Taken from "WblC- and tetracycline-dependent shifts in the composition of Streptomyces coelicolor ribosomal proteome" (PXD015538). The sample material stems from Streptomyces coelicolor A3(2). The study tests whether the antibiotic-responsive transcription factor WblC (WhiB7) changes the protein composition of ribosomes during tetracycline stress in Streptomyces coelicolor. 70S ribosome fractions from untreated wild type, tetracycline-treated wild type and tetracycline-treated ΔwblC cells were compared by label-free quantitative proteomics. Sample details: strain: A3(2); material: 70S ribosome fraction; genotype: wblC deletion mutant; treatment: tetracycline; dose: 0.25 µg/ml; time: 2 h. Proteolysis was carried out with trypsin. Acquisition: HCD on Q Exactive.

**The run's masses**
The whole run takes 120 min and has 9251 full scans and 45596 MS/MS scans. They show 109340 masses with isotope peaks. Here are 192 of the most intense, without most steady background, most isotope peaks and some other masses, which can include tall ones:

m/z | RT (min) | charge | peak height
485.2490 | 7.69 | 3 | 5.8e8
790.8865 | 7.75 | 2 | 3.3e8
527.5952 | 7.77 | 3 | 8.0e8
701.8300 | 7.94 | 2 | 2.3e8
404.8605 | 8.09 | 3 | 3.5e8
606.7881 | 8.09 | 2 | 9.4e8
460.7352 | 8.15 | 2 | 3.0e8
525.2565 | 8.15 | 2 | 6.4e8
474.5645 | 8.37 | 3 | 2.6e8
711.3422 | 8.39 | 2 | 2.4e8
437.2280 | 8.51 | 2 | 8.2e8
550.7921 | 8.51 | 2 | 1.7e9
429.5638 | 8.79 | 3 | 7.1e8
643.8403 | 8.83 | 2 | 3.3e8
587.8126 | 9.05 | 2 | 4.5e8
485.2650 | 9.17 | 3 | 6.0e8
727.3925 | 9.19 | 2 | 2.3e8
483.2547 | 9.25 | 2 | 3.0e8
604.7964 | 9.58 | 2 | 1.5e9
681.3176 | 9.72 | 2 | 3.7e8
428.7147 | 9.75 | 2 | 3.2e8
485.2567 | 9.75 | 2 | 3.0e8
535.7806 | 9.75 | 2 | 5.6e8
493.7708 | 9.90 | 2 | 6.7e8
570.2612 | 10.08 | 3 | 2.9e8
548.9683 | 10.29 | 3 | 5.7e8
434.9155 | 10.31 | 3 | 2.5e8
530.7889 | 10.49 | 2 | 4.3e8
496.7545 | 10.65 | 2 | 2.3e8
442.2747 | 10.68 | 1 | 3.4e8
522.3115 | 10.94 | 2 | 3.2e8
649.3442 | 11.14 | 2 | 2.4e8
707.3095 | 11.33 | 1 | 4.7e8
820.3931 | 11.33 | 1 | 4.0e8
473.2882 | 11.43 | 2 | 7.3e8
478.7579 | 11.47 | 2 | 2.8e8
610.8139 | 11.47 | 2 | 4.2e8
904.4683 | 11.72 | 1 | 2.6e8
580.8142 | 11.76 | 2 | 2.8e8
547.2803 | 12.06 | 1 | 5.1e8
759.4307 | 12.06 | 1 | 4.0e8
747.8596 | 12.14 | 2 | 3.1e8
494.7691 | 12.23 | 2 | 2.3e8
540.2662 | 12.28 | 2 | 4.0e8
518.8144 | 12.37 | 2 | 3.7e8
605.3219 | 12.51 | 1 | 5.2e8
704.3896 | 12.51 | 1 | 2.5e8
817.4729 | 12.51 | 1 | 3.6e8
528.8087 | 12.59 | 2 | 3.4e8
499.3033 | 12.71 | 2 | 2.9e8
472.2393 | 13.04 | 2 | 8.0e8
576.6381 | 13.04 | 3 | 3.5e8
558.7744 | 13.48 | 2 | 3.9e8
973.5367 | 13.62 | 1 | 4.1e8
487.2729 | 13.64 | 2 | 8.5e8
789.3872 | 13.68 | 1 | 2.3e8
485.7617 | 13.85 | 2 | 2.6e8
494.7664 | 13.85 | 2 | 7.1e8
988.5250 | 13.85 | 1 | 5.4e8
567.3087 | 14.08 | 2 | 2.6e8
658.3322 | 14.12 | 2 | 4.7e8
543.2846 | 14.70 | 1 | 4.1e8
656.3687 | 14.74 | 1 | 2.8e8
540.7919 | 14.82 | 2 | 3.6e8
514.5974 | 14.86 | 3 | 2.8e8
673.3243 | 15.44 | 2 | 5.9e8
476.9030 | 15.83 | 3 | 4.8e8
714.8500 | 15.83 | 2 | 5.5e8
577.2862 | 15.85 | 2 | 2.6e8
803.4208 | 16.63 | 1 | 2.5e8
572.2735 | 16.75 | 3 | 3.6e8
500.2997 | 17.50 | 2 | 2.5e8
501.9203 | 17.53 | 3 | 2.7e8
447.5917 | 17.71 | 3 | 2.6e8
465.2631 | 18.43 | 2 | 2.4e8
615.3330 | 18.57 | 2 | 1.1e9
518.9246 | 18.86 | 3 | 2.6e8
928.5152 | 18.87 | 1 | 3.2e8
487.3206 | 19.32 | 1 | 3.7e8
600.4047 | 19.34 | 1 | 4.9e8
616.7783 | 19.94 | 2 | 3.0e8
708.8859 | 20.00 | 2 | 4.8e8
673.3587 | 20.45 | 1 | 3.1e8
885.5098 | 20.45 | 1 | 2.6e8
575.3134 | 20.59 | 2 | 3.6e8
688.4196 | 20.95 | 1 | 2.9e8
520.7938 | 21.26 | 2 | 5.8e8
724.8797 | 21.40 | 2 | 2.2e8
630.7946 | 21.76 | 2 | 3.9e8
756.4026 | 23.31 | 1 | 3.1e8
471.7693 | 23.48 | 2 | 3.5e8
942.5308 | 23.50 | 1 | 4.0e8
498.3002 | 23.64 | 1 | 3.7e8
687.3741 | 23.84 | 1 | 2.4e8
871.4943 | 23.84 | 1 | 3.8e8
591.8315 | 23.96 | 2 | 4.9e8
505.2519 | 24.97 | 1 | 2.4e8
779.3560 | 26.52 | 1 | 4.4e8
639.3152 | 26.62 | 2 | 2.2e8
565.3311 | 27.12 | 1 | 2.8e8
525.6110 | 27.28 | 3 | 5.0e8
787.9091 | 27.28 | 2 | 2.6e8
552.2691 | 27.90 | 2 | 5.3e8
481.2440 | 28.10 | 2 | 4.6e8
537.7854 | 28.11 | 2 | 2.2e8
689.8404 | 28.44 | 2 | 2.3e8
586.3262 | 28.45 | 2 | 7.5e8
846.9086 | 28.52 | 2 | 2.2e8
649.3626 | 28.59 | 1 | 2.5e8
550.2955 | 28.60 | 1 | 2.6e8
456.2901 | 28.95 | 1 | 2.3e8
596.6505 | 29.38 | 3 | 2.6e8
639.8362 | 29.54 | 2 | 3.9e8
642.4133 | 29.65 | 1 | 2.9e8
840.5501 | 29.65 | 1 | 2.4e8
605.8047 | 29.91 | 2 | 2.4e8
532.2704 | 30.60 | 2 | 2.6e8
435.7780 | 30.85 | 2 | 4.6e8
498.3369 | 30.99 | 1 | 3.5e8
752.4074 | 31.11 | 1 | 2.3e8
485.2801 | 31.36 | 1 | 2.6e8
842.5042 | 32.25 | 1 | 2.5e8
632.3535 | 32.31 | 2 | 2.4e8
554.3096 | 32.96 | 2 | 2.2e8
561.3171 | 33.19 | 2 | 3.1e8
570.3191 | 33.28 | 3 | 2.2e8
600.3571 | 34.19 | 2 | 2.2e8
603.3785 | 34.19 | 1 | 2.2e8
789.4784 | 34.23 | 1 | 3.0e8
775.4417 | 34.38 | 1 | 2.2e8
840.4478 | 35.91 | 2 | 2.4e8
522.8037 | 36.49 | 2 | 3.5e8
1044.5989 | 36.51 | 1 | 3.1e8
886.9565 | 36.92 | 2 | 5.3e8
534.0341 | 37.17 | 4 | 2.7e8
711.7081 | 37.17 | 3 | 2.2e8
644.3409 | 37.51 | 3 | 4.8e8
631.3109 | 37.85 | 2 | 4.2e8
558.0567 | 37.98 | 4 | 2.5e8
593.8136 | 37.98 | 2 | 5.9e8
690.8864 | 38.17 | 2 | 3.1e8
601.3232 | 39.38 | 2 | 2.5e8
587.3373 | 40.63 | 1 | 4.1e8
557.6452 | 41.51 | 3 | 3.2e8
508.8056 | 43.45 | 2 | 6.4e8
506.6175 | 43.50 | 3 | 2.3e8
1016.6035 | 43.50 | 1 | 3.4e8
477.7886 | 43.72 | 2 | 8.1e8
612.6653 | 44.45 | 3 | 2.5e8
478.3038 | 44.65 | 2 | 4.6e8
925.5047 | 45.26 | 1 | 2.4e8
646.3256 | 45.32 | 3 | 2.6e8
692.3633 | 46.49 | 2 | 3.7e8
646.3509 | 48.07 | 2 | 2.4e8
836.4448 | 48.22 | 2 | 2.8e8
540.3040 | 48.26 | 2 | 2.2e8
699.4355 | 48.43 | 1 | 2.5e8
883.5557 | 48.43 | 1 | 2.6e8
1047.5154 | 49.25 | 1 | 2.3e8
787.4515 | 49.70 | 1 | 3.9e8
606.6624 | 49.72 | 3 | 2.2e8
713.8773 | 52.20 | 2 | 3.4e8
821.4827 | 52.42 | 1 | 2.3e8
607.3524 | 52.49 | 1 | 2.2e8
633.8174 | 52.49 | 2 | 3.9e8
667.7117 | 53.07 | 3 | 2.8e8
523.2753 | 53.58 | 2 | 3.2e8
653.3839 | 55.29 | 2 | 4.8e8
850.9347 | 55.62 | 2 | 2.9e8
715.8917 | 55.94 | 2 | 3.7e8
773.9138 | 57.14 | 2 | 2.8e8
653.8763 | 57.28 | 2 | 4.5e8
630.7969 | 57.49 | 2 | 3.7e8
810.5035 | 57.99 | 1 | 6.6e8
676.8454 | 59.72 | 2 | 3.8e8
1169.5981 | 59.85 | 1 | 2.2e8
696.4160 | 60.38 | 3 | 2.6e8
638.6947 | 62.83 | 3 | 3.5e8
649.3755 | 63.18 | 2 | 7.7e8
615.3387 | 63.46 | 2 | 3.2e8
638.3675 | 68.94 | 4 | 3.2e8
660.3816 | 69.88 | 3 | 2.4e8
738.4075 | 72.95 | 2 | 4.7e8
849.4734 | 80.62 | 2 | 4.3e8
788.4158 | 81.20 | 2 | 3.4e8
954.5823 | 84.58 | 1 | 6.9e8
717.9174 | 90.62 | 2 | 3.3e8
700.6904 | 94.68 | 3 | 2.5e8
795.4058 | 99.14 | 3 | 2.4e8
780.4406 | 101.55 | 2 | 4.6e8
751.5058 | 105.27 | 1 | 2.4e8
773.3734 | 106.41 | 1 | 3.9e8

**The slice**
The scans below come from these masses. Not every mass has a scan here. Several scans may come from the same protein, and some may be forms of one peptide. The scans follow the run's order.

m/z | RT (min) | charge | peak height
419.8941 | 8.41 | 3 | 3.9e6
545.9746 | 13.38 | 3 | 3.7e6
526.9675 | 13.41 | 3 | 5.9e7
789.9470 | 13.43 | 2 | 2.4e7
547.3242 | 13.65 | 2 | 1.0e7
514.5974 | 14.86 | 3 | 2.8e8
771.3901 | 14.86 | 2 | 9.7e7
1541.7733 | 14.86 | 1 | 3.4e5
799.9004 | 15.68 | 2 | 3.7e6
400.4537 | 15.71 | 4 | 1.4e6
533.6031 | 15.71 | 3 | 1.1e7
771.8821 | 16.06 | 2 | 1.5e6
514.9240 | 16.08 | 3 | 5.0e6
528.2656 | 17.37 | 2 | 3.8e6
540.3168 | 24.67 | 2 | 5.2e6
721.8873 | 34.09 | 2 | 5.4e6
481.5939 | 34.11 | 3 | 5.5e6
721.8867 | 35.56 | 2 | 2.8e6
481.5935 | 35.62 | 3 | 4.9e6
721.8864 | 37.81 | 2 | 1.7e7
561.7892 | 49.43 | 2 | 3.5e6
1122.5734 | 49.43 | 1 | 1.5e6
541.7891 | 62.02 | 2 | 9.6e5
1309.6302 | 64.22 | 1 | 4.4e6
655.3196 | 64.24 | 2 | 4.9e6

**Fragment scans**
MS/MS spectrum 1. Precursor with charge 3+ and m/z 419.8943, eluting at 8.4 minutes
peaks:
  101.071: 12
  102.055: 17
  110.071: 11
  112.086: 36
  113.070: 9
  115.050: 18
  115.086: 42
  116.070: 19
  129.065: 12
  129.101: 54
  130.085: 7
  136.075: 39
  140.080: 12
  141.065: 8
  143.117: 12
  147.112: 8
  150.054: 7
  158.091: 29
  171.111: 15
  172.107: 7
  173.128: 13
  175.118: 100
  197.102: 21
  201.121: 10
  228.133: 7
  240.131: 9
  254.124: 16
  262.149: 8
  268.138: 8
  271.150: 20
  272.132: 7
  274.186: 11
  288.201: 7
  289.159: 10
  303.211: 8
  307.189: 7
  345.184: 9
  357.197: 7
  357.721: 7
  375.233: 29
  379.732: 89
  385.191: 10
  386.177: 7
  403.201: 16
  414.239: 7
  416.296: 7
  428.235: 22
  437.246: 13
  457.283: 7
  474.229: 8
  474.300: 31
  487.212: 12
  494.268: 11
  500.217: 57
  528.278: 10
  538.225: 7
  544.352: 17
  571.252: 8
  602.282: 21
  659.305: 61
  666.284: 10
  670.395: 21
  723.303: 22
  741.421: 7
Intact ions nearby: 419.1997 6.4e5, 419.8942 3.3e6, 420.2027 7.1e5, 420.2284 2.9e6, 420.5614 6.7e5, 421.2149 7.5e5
Putative peptide: GGRNN[Deamidated]AGRVTVR [99%]
Protein: Large ribosomal subunit protein uL2 (rplB, Q9L0D7)
Labelled peaks: int AG-CO (101.071), imm. R-NH3 (112.086), b2 (115.050), int AG (129.065), y1-NH3 (158.091), int VT-CO (173.128), y1 (175.118), int VT (201.121), b3-NH3 (254.124), b3 (271.150), y2 (274.186), y5-NH3^2 (307.189), a4 (357.197), y3 (375.233), y7^2 (379.732), b4 (385.191), int RNN[Deamidated] (386.177), y8^2 (437.246), y4 (474.300), y9^2 (494.268), b5 (500.217), b6 (571.252), y6-NH3 (670.395)

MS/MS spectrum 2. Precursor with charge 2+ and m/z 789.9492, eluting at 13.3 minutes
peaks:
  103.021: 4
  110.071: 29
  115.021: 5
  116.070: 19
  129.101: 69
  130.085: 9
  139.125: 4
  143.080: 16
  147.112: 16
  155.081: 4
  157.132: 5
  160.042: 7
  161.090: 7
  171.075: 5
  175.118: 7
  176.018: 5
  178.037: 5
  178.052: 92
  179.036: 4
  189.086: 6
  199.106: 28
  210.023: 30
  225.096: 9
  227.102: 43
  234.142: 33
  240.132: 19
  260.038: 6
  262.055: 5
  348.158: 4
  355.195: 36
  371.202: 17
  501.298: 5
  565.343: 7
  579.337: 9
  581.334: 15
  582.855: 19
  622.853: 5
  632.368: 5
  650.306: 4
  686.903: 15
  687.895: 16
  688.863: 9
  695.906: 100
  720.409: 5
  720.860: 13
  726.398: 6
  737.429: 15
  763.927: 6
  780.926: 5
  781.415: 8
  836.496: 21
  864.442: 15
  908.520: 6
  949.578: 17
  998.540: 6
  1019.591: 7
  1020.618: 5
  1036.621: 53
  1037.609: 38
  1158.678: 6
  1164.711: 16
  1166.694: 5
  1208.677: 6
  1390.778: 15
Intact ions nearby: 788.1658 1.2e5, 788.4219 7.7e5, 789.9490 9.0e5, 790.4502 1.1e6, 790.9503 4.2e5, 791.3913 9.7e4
Putative peptide: STPEKSLVRPLHSK [99%]
Protein: Large ribosomal subunit protein uL2 (rplB, Q9L0D7)
Labelled peaks: imm. H (110.071), y1-H2O (129.101), y1-NH3 (130.085), y1 (147.112), a2 (161.090), b2-H2O (171.075), b2 (189.086), y2 (234.142), int PEK (355.195), y3 (371.202), y5 (581.334), y10^2 (582.855), y12-H2O^2 (686.903), y12^2 (695.906), y6-NH3 (720.409), y6 (737.429), precursor-H2O^2 (780.926), precursor-NH3^2 (781.415), y7 (836.496), y8 (949.578), b9 (998.540), y9-NH3 (1019.591), y9 (1036.621), y10 (1164.711), b11 (1208.677), y12 (1390.778)

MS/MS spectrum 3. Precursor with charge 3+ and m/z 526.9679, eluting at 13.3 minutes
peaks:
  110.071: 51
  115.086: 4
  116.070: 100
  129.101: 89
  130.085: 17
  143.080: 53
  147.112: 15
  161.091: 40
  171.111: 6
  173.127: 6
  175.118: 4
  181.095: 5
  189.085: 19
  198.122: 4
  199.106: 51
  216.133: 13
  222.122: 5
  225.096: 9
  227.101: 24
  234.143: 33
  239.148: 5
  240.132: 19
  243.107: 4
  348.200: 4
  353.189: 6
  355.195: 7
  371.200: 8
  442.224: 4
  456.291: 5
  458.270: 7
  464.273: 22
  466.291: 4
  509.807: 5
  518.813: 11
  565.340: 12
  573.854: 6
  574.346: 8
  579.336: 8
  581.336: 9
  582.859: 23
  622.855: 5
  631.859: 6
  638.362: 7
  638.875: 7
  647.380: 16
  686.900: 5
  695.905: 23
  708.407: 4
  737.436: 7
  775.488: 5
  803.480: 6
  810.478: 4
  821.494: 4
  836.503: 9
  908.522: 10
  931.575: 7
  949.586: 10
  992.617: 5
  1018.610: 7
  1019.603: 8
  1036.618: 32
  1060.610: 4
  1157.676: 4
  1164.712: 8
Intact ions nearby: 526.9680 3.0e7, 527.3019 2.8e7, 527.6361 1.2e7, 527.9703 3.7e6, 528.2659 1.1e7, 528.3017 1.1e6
Same neutral mass as scan 2, at another charge and at about the same time. Recurring here: that scan's y5, y6, y7, y8, y9, y10, y10^2 and y12^2.
Putative peptide: STPEKSLVRPLHSK [99%]
Protein: Large ribosomal subunit protein uL2 (rplB, Q9L0D7)
Labelled peaks: imm. H (110.071), y1-H2O (129.101), y1-NH3 (130.085), y1 (147.112), a2 (161.091), int TP-CO (171.111), int TP-H2O (181.095), b2 (189.085), int TP (199.106), y2-H2O (216.133), int HS (225.096), int PE (227.101), y2 (234.143), int PLH (348.200), y3-H2O (353.189), int PEK (355.195), y3 (371.200), int PEKS (442.224), int SLVR (456.291), y12^3 (464.273), y8-H2O^2 (466.291), y9-H2O^2 (509.807), y9^2 (518.813), y10-H2O^2 (573.854), y10-NH3^2 (574.346), y5 (581.336), y10^2 (582.859), y11^2 (647.380), y12-H2O^2 (686.900), y12^2 (695.905), y6 (737.436), y7 (836.503), y8-H2O (931.575), y8 (949.586), y9-H2O (1018.610), y9 (1036.618), y10 (1164.712)

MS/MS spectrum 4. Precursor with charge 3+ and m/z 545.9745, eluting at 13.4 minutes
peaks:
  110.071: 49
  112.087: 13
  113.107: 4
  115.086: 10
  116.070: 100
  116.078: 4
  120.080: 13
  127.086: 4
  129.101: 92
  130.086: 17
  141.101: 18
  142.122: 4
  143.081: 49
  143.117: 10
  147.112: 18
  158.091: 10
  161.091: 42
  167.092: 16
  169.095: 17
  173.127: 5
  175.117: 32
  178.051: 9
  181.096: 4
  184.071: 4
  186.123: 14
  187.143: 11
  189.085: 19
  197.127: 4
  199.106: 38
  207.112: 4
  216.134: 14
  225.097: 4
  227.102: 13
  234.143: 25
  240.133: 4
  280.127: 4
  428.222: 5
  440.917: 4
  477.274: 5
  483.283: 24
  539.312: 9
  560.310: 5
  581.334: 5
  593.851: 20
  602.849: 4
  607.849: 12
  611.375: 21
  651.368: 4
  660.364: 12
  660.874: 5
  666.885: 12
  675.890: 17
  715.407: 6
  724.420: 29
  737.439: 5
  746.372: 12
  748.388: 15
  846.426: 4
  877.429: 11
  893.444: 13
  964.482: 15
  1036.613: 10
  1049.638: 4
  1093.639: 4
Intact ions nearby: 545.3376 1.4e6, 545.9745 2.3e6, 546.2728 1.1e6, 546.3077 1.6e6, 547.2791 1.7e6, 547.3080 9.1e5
Relative to scan 2, this peptide measures about 57.02 Da heavier. Shared peaks include scan 2's b2, y1, y2, y5, y6 and y9. Shifted by that mass, divided by the ion's charge: scan 2's y10^2 to 611.375, y12^2 to 724.420.
Putative peptide: STPEK[Carbamidomethyl]SLVRPLHSK [55%]; or STPEKSLVRPLH[Carbamidomethyl]SK [15%]
Protein: Large ribosomal subunit protein uL2 (rplB, Q9L0D7), if the peptide is right
Labelled peaks (best match): imm. H (110.071), imm. R-NH3 (112.087), y1-H2O (129.101), y1-NH3 (130.086), y1 (147.112), a2 (161.091), b2 (189.085), y2-H2O (216.134), y2 (234.143), y12^3 (483.283), y5 (581.334), y10-NH3^2 (602.849), y10^2 (611.375), y11-H2O^2 (666.885), y11^2 (675.890), y12-H2O^2 (715.407), y12^2 (724.420), y6 (737.439), y9 (1036.613)

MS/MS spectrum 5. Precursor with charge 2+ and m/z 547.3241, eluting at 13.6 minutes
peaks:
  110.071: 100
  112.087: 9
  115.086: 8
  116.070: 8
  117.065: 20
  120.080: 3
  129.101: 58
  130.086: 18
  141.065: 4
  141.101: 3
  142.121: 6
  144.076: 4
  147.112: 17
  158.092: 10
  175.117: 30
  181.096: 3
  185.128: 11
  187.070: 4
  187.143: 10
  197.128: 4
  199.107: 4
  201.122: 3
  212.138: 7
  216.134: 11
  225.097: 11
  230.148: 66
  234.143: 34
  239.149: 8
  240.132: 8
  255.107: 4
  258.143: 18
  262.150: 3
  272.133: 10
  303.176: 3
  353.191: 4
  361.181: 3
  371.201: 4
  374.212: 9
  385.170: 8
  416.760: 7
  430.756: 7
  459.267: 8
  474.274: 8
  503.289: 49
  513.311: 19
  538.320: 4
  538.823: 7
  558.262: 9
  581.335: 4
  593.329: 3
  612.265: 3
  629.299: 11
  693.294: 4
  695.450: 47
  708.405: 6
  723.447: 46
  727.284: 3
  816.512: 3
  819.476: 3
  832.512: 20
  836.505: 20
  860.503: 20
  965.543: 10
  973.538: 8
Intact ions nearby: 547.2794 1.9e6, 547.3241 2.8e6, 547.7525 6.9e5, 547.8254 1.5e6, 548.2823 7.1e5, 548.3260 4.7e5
Compared with scan 3, this peptide measures about 485.25 Da lighter. Recurring here: that scan's y1, y2, y3, y5 and y7.
Putative peptide: [Carbamidomethyl]-SLVRPLHSK [70%]
Protein: Large ribosomal subunit protein uL2 (rplB, Q9L0D7), if the peptide is right
Labelled peaks: imm. H (110.071), imm. R-NH3 (112.087), a1 (117.065), y1-H2O (129.101), y1-NH3 (130.086), y1 (147.112), y2-H2O (216.134), int HS (225.097), a2 (230.148), y2 (234.143), b2-H2O (240.132), b2 (258.143), y3-H2O (353.191), y3 (371.201), b7^2 (430.756), b8^2 (474.274), b4 (513.311), precursor-H2O^2 (538.320), y5 (581.335), a6 (695.450), b6 (723.447), y7-NH3 (819.476), a7 (832.512), y7 (836.505), b7 (860.503)

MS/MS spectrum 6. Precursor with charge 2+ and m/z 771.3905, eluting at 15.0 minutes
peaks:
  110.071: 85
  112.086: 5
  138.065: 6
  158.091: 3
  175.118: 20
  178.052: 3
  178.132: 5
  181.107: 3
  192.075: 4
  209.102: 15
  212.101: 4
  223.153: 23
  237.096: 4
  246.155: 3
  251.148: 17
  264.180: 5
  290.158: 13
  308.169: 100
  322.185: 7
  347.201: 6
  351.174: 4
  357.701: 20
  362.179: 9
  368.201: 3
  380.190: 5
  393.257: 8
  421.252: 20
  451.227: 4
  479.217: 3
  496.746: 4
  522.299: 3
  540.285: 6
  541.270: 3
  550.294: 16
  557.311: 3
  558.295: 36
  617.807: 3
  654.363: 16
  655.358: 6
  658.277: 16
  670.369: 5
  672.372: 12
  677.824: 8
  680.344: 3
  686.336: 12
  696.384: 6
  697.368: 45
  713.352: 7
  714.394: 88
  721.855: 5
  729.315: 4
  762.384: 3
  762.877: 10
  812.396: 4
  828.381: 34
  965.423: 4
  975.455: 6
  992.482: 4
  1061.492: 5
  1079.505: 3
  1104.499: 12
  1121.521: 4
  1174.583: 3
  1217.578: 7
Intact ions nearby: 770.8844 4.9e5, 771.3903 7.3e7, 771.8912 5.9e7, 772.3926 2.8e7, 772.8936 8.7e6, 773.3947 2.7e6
Putative peptide: VAHIEYDPNRTAR [99%]
Protein: Large ribosomal subunit protein uL2 (rplB, Q9L0D7)
Labelled peaks: imm. H (110.071), imm. R-NH3 (112.086), y1-NH3 (158.091), y1 (175.118), int AH-CO (181.107), int AH (209.102), int PN (212.101), int HI-CO (223.153), y2 (246.155), int HI (251.148), b3-H2O (290.158), b3 (308.169), int AHI (322.185), y3 (347.201), y6^2 (357.701), int HIE-H2O (362.179), int PNR (368.201), int HIE (380.190), a4 (393.257), b4 (421.252), int AHIE (451.227), y8^2 (496.746), a5 (522.299), int PNRTA (540.285), b5 (550.294), y10^2 (617.807), y11-NH3^2 (677.824), y11^2 (686.336), y6-H2O (696.384), y6-NH3 (697.368), b6 (713.352), y6 (714.394), y12^2 (721.855), precursor-H2O^2 (762.384), precursor-NH3^2 (762.877), y7-NH3 (812.396), b7 (828.381), y8-NH3 (975.455), y8 (992.482), y9-NH3 (1104.499), y9 (1121.521), y10-NH3 (1217.578)

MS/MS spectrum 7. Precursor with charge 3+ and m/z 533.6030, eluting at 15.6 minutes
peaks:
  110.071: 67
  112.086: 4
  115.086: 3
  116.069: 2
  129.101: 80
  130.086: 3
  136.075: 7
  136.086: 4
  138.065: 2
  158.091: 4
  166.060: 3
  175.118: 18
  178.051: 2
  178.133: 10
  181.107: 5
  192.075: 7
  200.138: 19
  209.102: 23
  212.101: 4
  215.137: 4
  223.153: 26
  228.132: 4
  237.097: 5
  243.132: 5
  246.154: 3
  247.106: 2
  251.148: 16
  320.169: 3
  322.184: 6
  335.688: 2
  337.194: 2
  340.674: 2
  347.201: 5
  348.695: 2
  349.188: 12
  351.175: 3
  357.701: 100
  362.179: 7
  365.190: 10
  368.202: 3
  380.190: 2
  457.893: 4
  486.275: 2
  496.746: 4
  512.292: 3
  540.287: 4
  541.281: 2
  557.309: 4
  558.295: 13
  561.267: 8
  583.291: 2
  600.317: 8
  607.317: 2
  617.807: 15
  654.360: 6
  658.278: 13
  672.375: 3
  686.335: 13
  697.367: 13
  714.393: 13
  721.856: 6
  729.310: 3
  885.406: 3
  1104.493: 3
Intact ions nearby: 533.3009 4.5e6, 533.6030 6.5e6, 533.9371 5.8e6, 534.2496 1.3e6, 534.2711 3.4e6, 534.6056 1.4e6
Relative to scan 6, the neutral mass is about 57.02 Da heavier. Shared peaks include scan 6's y2, y3, y6, y6^2, y8^2, y10^2, y11^2 and y12^2. Moved by the same mass: that scan's b3 to 365.190, b5 to 607.317, b7 to 885.406.
Putative peptide: [Carbamidomethyl]-VAHIEYDPNRTAR [85%]
Protein: Large ribosomal subunit protein uL2 (rplB, Q9L0D7)
Labelled peaks: imm. H (110.071), imm. R-NH3 (112.086), a1 (129.101), imm. Y (136.075), y1-NH3 (158.091), y1 (175.118), int AH-CO (181.107), a2 (200.138), int AH (209.102), int PN (212.101), int IE-CO (215.137), int HI-CO (223.153), b2 (228.132), int IE (243.132), y2 (246.154), int HI (251.148), int AHI (322.184), a3 (337.194), y3 (347.201), y6-H2O^2 (348.695), y6-NH3^2 (349.188), y6^2 (357.701), int HIE-H2O (362.179), b3 (365.190), int PNR (368.202), int HIE (380.190), y11^3 (457.893), y4-NH3 (486.275), y8^2 (496.746), int PNRTA (540.287), y9^2 (561.267), y5-NH3 (600.317), b5 (607.317), y10^2 (617.807), y11^2 (686.335), y6-NH3 (697.367), y6 (714.393), y12^2 (721.856), b7 (885.406), y9-NH3 (1104.493)

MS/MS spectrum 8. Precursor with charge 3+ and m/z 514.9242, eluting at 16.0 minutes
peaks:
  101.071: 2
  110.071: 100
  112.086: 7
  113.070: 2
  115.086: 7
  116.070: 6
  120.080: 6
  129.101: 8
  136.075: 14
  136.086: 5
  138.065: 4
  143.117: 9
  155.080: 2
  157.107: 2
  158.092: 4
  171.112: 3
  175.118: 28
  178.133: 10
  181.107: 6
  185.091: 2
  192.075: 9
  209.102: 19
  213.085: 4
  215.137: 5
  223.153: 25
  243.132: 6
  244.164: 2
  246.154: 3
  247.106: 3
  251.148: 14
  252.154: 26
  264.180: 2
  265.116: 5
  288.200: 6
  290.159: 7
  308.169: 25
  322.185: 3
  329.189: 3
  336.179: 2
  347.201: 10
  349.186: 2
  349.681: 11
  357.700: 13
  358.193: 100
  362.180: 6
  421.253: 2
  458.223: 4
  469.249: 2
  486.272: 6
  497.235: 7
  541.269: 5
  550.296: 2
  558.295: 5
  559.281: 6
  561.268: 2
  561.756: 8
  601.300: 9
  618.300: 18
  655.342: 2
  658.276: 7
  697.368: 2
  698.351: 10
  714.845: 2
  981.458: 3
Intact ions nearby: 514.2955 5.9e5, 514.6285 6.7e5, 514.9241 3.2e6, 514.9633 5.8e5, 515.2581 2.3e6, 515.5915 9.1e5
Compared with scan 6, this peptide measures about 0.98 Da heavier. Recurring here: that scan's b3, b4, b5, y1, y2 and y3. Shifted by that mass, divided by the ion's charge: that scan's y6^2 to 358.193, y8^2 to 497.235, y10^2 to 618.300.
Putative peptide: VAHIEYDPN[Deamidated]RTAR [99%]
Protein: Large ribosomal subunit protein uL2 (rplB, Q9L0D7)
Labelled peaks: imm. H (110.071), imm. R-NH3 (112.086), imm. Y (136.075), a2 (143.117), y1-H2O (157.107), y1-NH3 (158.092), b2 (171.112), y1 (175.118), int AH-CO (181.107), int DP-CO (185.091), int AH (209.102), int DP (213.085), int IE-CO (215.137), int HI-CO (223.153), int IE (243.132), y2 (246.154), int HI (251.148), y4^2 (252.154), b3-H2O (290.159), b3 (308.169), int AHI (322.185), y3-H2O (329.189), y3 (347.201), y6-H2O^2 (349.186), y6-NH3^2 (349.681), y6^2 (358.193), b4 (421.253), y11^3 (458.223), y4-NH3 (486.272), y8^2 (497.235), int PN[Deamidated]RTA (541.269), b5 (550.296), y9^2 (561.756), y5-NH3 (601.300), y10^2 (618.300), y6-H2O (697.368), y6-NH3 (698.351)

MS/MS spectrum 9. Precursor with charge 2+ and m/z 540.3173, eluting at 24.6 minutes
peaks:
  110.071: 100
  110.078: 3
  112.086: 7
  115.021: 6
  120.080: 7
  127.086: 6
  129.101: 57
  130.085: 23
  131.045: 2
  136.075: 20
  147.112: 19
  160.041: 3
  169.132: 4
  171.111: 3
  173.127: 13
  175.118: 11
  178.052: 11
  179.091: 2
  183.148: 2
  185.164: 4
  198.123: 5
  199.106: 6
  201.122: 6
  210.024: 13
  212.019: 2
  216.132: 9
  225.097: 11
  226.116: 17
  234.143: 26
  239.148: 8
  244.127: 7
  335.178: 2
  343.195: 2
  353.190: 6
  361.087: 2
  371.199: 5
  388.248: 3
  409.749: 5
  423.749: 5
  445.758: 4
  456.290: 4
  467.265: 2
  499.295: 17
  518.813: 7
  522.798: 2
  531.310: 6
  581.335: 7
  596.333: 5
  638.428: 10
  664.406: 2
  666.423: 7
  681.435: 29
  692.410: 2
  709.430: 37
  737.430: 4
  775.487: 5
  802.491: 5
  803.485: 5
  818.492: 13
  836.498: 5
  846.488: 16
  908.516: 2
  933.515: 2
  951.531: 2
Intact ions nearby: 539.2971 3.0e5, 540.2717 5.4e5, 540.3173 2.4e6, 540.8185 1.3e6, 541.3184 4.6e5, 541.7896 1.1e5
Against scan 3, the neutral mass is about 499.26 Da lighter. Shared peaks include scan 3's y1, y2, y3, y5, y6 and y7.
Putative peptide: [Carbamyl]-SLVRPLHSK [90%]
Protein: Large ribosomal subunit protein uL2 (rplB, Q9L0D7)
Labelled peaks: imm. H (110.071), imm. R-NH3 (112.086), y1-H2O (129.101), y1-NH3 (130.085), b1 (131.045), y1 (147.112), a2 (216.132), int HS (225.097), b2-H2O (226.116), y2 (234.143), b2 (244.127), b3 (343.195), y3-H2O (353.190), y3 (371.199), y7-H2O^2 (409.749), b7^2 (423.749), b8^2 (467.265), b4 (499.295), precursor-H2O^2 (531.310), y5 (581.335), a6 (681.435), b6 (709.430), y6 (737.430), y7-H2O (818.492), y7 (836.498), b7 (846.488), b8 (933.515)

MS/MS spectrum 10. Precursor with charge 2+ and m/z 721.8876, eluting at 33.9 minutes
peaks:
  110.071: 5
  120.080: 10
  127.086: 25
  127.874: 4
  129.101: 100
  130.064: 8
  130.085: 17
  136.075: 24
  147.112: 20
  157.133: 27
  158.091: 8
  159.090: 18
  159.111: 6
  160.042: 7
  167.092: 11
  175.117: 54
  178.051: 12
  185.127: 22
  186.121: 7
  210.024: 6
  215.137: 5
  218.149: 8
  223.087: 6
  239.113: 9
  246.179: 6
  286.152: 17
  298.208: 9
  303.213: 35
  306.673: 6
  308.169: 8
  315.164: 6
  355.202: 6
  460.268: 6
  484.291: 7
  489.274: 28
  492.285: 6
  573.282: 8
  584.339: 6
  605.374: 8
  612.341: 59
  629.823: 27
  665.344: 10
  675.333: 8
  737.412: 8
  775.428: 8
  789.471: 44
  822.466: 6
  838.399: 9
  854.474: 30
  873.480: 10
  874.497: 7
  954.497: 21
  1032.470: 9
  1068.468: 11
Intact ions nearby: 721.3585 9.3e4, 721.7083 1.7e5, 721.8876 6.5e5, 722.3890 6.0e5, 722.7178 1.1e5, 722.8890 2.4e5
Putative peptide: IALLH[Carbamidomethyl]YADGEKR [90%]
Protein: Large ribosomal subunit protein uL2 (rplB, Q9L0D7)
Labelled peaks: imm. H (110.071), imm. Y (136.075), a2 (157.133), y1-NH3 (158.091), y1 (175.117), b2 (185.127), b3 (298.208), y2 (303.213), int GEK (315.164), y4 (489.274), int ALLH[Carbamidomethyl] (492.285), y9^2 (573.282), b5 (605.374), y10^2 (629.823), y11^2 (665.344), y6 (675.333), y7 (838.399), b8 (954.497), y8 (1032.470)

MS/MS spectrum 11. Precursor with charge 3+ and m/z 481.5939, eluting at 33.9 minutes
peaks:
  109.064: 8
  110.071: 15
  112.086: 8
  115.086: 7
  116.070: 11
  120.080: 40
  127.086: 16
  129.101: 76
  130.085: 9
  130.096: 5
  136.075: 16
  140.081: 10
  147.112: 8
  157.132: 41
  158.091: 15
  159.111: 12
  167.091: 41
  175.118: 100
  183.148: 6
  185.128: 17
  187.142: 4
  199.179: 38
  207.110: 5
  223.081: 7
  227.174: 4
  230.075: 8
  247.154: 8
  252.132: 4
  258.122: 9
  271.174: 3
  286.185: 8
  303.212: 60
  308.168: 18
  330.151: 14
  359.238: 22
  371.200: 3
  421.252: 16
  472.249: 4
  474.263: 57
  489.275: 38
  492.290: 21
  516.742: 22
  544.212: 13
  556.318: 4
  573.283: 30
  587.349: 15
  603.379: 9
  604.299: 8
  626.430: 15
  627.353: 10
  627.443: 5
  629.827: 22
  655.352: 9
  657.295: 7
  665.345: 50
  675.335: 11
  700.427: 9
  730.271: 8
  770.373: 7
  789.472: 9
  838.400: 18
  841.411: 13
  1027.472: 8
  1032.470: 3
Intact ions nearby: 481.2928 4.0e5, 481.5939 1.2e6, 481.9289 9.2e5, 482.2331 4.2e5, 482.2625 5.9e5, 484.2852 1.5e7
The same neutral mass as scan 10, in a different charge state and at about the same time. Recurring here: that scan's y2, y4, y6, y7, y8, y9^2, y10^2 and y11^2.
Putative peptide: IALLH[Carbamidomethyl]YADGEKR [90%]
Protein: Large ribosomal subunit protein uL2 (rplB, Q9L0D7)
Labelled peaks: imm. H (110.071), imm. R-NH3 (112.086), imm. Y (136.075), a2 (157.132), y1-NH3 (158.091), y1 (175.118), b2 (185.128), int LL-CO (199.179), int LL (227.174), y2-NH3 (286.185), y2 (303.212), int LH[Carbamidomethyl] (308.168), int LLH[Carbamidomethyl] (421.252), y4-NH3 (472.249), y4 (489.275), int ALLH[Carbamidomethyl] (492.290), y8^2 (516.742), int H[Carbamidomethyl]YAD (544.212), y9^2 (573.283), y5 (604.299), y10^2 (629.827), y11^2 (665.345), y6 (675.335), y7 (838.400), y8 (1032.470)

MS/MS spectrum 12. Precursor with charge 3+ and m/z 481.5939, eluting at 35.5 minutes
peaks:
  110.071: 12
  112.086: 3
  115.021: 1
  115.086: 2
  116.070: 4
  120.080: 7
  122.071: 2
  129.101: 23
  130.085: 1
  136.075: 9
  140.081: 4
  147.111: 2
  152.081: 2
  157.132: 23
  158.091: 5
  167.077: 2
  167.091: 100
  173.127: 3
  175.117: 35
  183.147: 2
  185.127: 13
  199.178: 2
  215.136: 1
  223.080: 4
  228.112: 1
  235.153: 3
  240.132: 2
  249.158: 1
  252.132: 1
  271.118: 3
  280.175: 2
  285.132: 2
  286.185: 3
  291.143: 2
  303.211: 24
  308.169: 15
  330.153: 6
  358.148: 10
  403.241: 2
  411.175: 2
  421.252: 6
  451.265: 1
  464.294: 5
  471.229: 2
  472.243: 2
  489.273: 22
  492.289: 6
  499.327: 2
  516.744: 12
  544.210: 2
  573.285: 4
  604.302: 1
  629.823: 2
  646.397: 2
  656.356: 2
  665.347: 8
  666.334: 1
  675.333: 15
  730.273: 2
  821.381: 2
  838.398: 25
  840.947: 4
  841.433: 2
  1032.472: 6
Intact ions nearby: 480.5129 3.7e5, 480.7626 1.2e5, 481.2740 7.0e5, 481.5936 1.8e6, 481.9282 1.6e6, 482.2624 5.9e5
The same precursor as scan 11, but 2 min later. Shared peaks include that scan's y5, y6, y7, y8, y8^2, y9^2, y10^2 and y11^2.
Putative peptide: IALLH[Carbamidomethyl]YADGEKR [90%]
Protein: Large ribosomal subunit protein uL2 (rplB, Q9L0D7)
Labelled peaks: imm. H (110.071), imm. R-NH3 (112.086), imm. Y (136.075), a2 (157.132), y1-NH3 (158.091), y1 (175.117), b2 (185.127), int LH[Carbamidomethyl]-CO (280.175), y2-NH3 (286.185), y2 (303.211), int LH[Carbamidomethyl] (308.169), int H[Carbamidomethyl]Y-CO (330.153), int H[Carbamidomethyl]Y (358.148), int LLH[Carbamidomethyl] (421.252), int LH[Carbamidomethyl]Y (471.229), y4-NH3 (472.243), y4 (489.273), int ALLH[Carbamidomethyl] (492.289), y8^2 (516.744), int H[Carbamidomethyl]YAD (544.210), y9^2 (573.285), y5 (604.302), y10^2 (629.823), y11^2 (665.347), y6 (675.333), y7-NH3 (821.381), y7 (838.398), y8 (1032.472)

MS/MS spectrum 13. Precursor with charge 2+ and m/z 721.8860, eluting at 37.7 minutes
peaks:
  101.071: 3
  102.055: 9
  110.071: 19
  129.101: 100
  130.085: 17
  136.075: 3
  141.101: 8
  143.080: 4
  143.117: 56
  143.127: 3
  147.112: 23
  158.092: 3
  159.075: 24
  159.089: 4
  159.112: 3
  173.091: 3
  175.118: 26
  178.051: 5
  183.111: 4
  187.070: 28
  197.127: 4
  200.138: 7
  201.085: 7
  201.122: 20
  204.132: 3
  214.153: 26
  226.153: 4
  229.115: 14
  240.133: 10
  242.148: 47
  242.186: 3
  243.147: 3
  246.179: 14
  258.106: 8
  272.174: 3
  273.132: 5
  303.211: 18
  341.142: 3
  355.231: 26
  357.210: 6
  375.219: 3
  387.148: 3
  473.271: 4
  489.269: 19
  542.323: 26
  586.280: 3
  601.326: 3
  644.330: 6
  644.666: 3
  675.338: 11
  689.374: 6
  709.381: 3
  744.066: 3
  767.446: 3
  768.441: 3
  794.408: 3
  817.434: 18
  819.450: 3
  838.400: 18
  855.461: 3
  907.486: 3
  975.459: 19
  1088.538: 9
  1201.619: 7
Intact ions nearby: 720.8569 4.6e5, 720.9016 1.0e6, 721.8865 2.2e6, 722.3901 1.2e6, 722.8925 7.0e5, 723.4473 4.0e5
The same neutral mass as scan 11, at another charge, but 4 min later. A modification may sit on another residue here, which would move the fragments between the two sites. Recurring here: scan 11's y1, y2, y4, y6 and y7.
Putative peptide: [Carbamidomethyl]-IALLHYADGEKR [70%]
Protein: Large ribosomal subunit protein uL2 (rplB, Q9L0D7), if the peptide is right
Labelled peaks: imm. E (102.055), imm. H (110.071), imm. Y (136.075), a1 (143.117), y1-NH3 (158.092), int AD-CO (159.075), y1 (175.118), int AD (187.070), a2 (214.153), b2 (242.148), y2 (303.211), b3 (355.231), y4 (489.269), y6 (675.338), b6 (768.441), y7 (838.400), y8 (975.459), y9 (1088.538), y10 (1201.619)

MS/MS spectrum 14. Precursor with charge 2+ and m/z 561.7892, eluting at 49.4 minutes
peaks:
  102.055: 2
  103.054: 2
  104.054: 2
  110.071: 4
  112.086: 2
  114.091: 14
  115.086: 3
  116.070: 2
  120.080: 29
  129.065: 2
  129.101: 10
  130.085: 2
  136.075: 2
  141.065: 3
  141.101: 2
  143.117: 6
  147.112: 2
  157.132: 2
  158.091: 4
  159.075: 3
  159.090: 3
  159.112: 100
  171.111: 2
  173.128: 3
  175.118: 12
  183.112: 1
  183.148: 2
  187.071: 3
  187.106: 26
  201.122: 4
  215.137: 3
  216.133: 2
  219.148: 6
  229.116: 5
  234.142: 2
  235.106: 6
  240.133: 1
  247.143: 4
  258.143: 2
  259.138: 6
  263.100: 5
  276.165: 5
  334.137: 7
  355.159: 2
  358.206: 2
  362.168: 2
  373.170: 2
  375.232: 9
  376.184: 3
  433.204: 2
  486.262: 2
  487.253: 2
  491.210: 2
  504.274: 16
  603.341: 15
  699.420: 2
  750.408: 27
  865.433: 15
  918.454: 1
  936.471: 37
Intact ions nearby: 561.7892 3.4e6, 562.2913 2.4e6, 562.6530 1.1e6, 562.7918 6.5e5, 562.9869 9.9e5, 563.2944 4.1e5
Putative peptide: SVADFVEVTR [99%]
Protein: Large ribosomal subunit protein uL2 (rplB, Q9L0D7)
Labelled peaks: imm. E (102.055), imm. R-NH3 (112.086), imm. F (120.080), int VA-CO (143.117), y1-NH3 (158.091), int AD-CO (159.075), a2 (159.112), int VA (171.111), int VT-CO (173.128), y1 (175.118), int VT-H2O (183.112), int AD (187.071), b2 (187.106), int VT (201.122), int FV-CO (219.148), int VE (229.116), int DF-CO (235.106), b3-H2O (240.133), int FV (247.143), b3 (258.143), y2-NH3 (259.138), int DF (263.100), y2 (276.165), int ADF (334.137), b4-H2O (355.159), y3-NH3 (358.206), int DFV (362.168), b4 (373.170), y3 (375.232), int FVE (376.184), int VADF (433.204), y4-H2O (486.262), int DFVE (491.210), y4 (504.274), y5 (603.341), y6 (750.408), y7 (865.433), y8-H2O (918.454), y8 (936.471)

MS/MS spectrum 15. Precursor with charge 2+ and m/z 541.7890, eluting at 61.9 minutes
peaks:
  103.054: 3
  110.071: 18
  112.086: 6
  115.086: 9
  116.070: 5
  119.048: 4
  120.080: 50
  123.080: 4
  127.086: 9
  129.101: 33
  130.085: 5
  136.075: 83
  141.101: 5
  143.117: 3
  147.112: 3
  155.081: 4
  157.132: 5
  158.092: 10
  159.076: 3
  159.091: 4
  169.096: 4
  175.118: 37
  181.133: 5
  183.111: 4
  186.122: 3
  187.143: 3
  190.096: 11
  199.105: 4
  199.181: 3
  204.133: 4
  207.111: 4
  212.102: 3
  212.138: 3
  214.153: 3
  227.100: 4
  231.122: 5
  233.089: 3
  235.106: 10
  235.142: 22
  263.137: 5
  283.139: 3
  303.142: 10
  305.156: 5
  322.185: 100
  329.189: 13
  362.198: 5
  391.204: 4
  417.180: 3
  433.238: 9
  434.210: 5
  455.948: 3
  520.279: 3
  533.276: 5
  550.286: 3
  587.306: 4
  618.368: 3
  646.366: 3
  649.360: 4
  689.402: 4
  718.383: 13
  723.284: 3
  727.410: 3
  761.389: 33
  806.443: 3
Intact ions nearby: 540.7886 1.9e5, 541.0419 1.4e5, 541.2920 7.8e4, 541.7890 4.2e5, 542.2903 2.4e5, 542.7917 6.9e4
Putative peptide: [Carbamyl]-AYRVIDFR [60%]
Protein: Large ribosomal subunit protein uL2 (rplB, Q9L0D7), if the peptide is right
Labelled peaks: imm. R-NH3 (112.086), imm. F (120.080), imm. Y (136.075), y1-NH3 (158.092), y1 (175.118), y2-NH3 (305.156), y2 (322.185), b3-NH3 (417.180), b3 (434.210), b4 (533.276), y4 (550.286), a5 (618.368), b5 (646.366), y5 (649.360), b6 (761.389)

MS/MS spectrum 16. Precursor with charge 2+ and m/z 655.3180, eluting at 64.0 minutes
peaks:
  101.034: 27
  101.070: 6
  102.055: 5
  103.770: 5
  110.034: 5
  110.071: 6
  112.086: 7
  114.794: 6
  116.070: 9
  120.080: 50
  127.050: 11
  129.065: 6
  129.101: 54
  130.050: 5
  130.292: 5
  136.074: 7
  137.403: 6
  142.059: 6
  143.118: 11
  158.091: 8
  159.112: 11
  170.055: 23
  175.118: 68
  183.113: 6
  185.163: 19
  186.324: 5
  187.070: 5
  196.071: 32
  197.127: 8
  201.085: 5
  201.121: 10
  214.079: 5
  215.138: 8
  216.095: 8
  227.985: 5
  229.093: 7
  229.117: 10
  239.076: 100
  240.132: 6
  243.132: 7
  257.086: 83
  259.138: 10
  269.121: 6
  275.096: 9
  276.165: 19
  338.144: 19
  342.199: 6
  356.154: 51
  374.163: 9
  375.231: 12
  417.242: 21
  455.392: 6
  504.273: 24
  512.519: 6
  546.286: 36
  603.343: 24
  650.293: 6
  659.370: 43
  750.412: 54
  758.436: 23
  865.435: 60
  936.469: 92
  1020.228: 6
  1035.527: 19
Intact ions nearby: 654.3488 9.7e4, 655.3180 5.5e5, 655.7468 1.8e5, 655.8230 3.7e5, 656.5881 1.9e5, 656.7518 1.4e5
Relative to scan 14, the neutral mass is about 187.06 Da heavier. The peaks in common include that scan's y1, y2, y3, y4, y5, y6, y7 and y8. Moved by the same mass: scan 14's b2 to 374.163 (b4 here).
Putative peptide: [Carbamyl]-GSSVADFVEVTR [90%]
Protein: Large ribosomal subunit protein uL2 (rplB, Q9L0D7)
Labelled peaks: b1 (101.034), imm. E (102.055), imm. R-NH3 (112.086), imm. F (120.080), y1-NH3 (158.091), b2-H2O (170.055), y1 (175.118), int AD (187.070), int VT (201.121), int VE (229.117), b3-H2O (257.086), y2-NH3 (259.138), b3 (275.096), y2 (276.165), b4-H2O (356.154), b4 (374.163), y3 (375.231), y4 (504.273), y5 (603.343), y6 (750.412), y7 (865.435), y8 (936.469), y9 (1035.527)

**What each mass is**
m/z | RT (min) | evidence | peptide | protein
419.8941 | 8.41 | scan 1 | GGRNN[Deamidated]AGRVTVR | rplB
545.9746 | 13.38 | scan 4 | STPEK[Carbamidomethyl]SLVRPLHSK (uncertain) | rplB, if the peptide is right
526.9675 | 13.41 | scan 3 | STPEKSLVRPLHSK | rplB
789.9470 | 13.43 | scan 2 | STPEKSLVRPLHSK | rplB
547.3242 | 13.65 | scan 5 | [Carbamidomethyl]-SLVRPLHSK (uncertain) | rplB, if the peptide is right
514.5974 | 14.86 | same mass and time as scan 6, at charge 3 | VAHIEYDPNRTAR | rplB
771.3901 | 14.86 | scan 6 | VAHIEYDPNRTAR | rplB
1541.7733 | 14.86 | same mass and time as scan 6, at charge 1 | VAHIEYDPNRTAR | rplB
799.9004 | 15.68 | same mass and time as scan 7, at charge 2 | [Carbamidomethyl]-VAHIEYDPNRTAR | rplB
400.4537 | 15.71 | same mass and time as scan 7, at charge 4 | [Carbamidomethyl]-VAHIEYDPNRTAR | rplB
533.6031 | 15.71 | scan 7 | [Carbamidomethyl]-VAHIEYDPNRTAR | rplB
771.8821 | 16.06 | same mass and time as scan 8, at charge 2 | VAHIEYDPN[Deamidated]RTAR | rplB
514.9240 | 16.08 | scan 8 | VAHIEYDPN[Deamidated]RTAR | rplB
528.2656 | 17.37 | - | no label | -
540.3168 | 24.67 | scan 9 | [Carbamyl]-SLVRPLHSK | rplB
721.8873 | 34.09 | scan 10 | IALLH[Carbamidomethyl]YADGEKR | rplB
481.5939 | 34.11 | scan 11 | IALLH[Carbamidomethyl]YADGEKR | rplB
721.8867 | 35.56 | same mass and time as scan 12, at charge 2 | IALLH[Carbamidomethyl]YADGEKR | rplB
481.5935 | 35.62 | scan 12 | IALLH[Carbamidomethyl]YADGEKR | rplB
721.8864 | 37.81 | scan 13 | [Carbamidomethyl]-IALLHYADGEKR (uncertain) | rplB, if the peptide is right
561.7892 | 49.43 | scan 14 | SVADFVEVTR | rplB
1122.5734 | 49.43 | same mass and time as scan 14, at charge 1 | SVADFVEVTR | rplB
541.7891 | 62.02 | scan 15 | [Carbamyl]-AYRVIDFR (uncertain) | rplB, if the peptide is right
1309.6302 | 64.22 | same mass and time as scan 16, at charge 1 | [Carbamyl]-GSSVADFVEVTR | rplB
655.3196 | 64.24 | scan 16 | [Carbamyl]-GSSVADFVEVTR | rplB

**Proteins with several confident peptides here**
- Scans 1, 2, 3, 6, 7, 8, 9, 10, 11, 12, 14 and 16: 7 peptides of Large ribosomal subunit protein uL2 (rplB, Q9L0D7). These scans cover residues 15-52 and 79-103 of its 278 residues. Scans 4, 5, 13 and 15 may belong here too.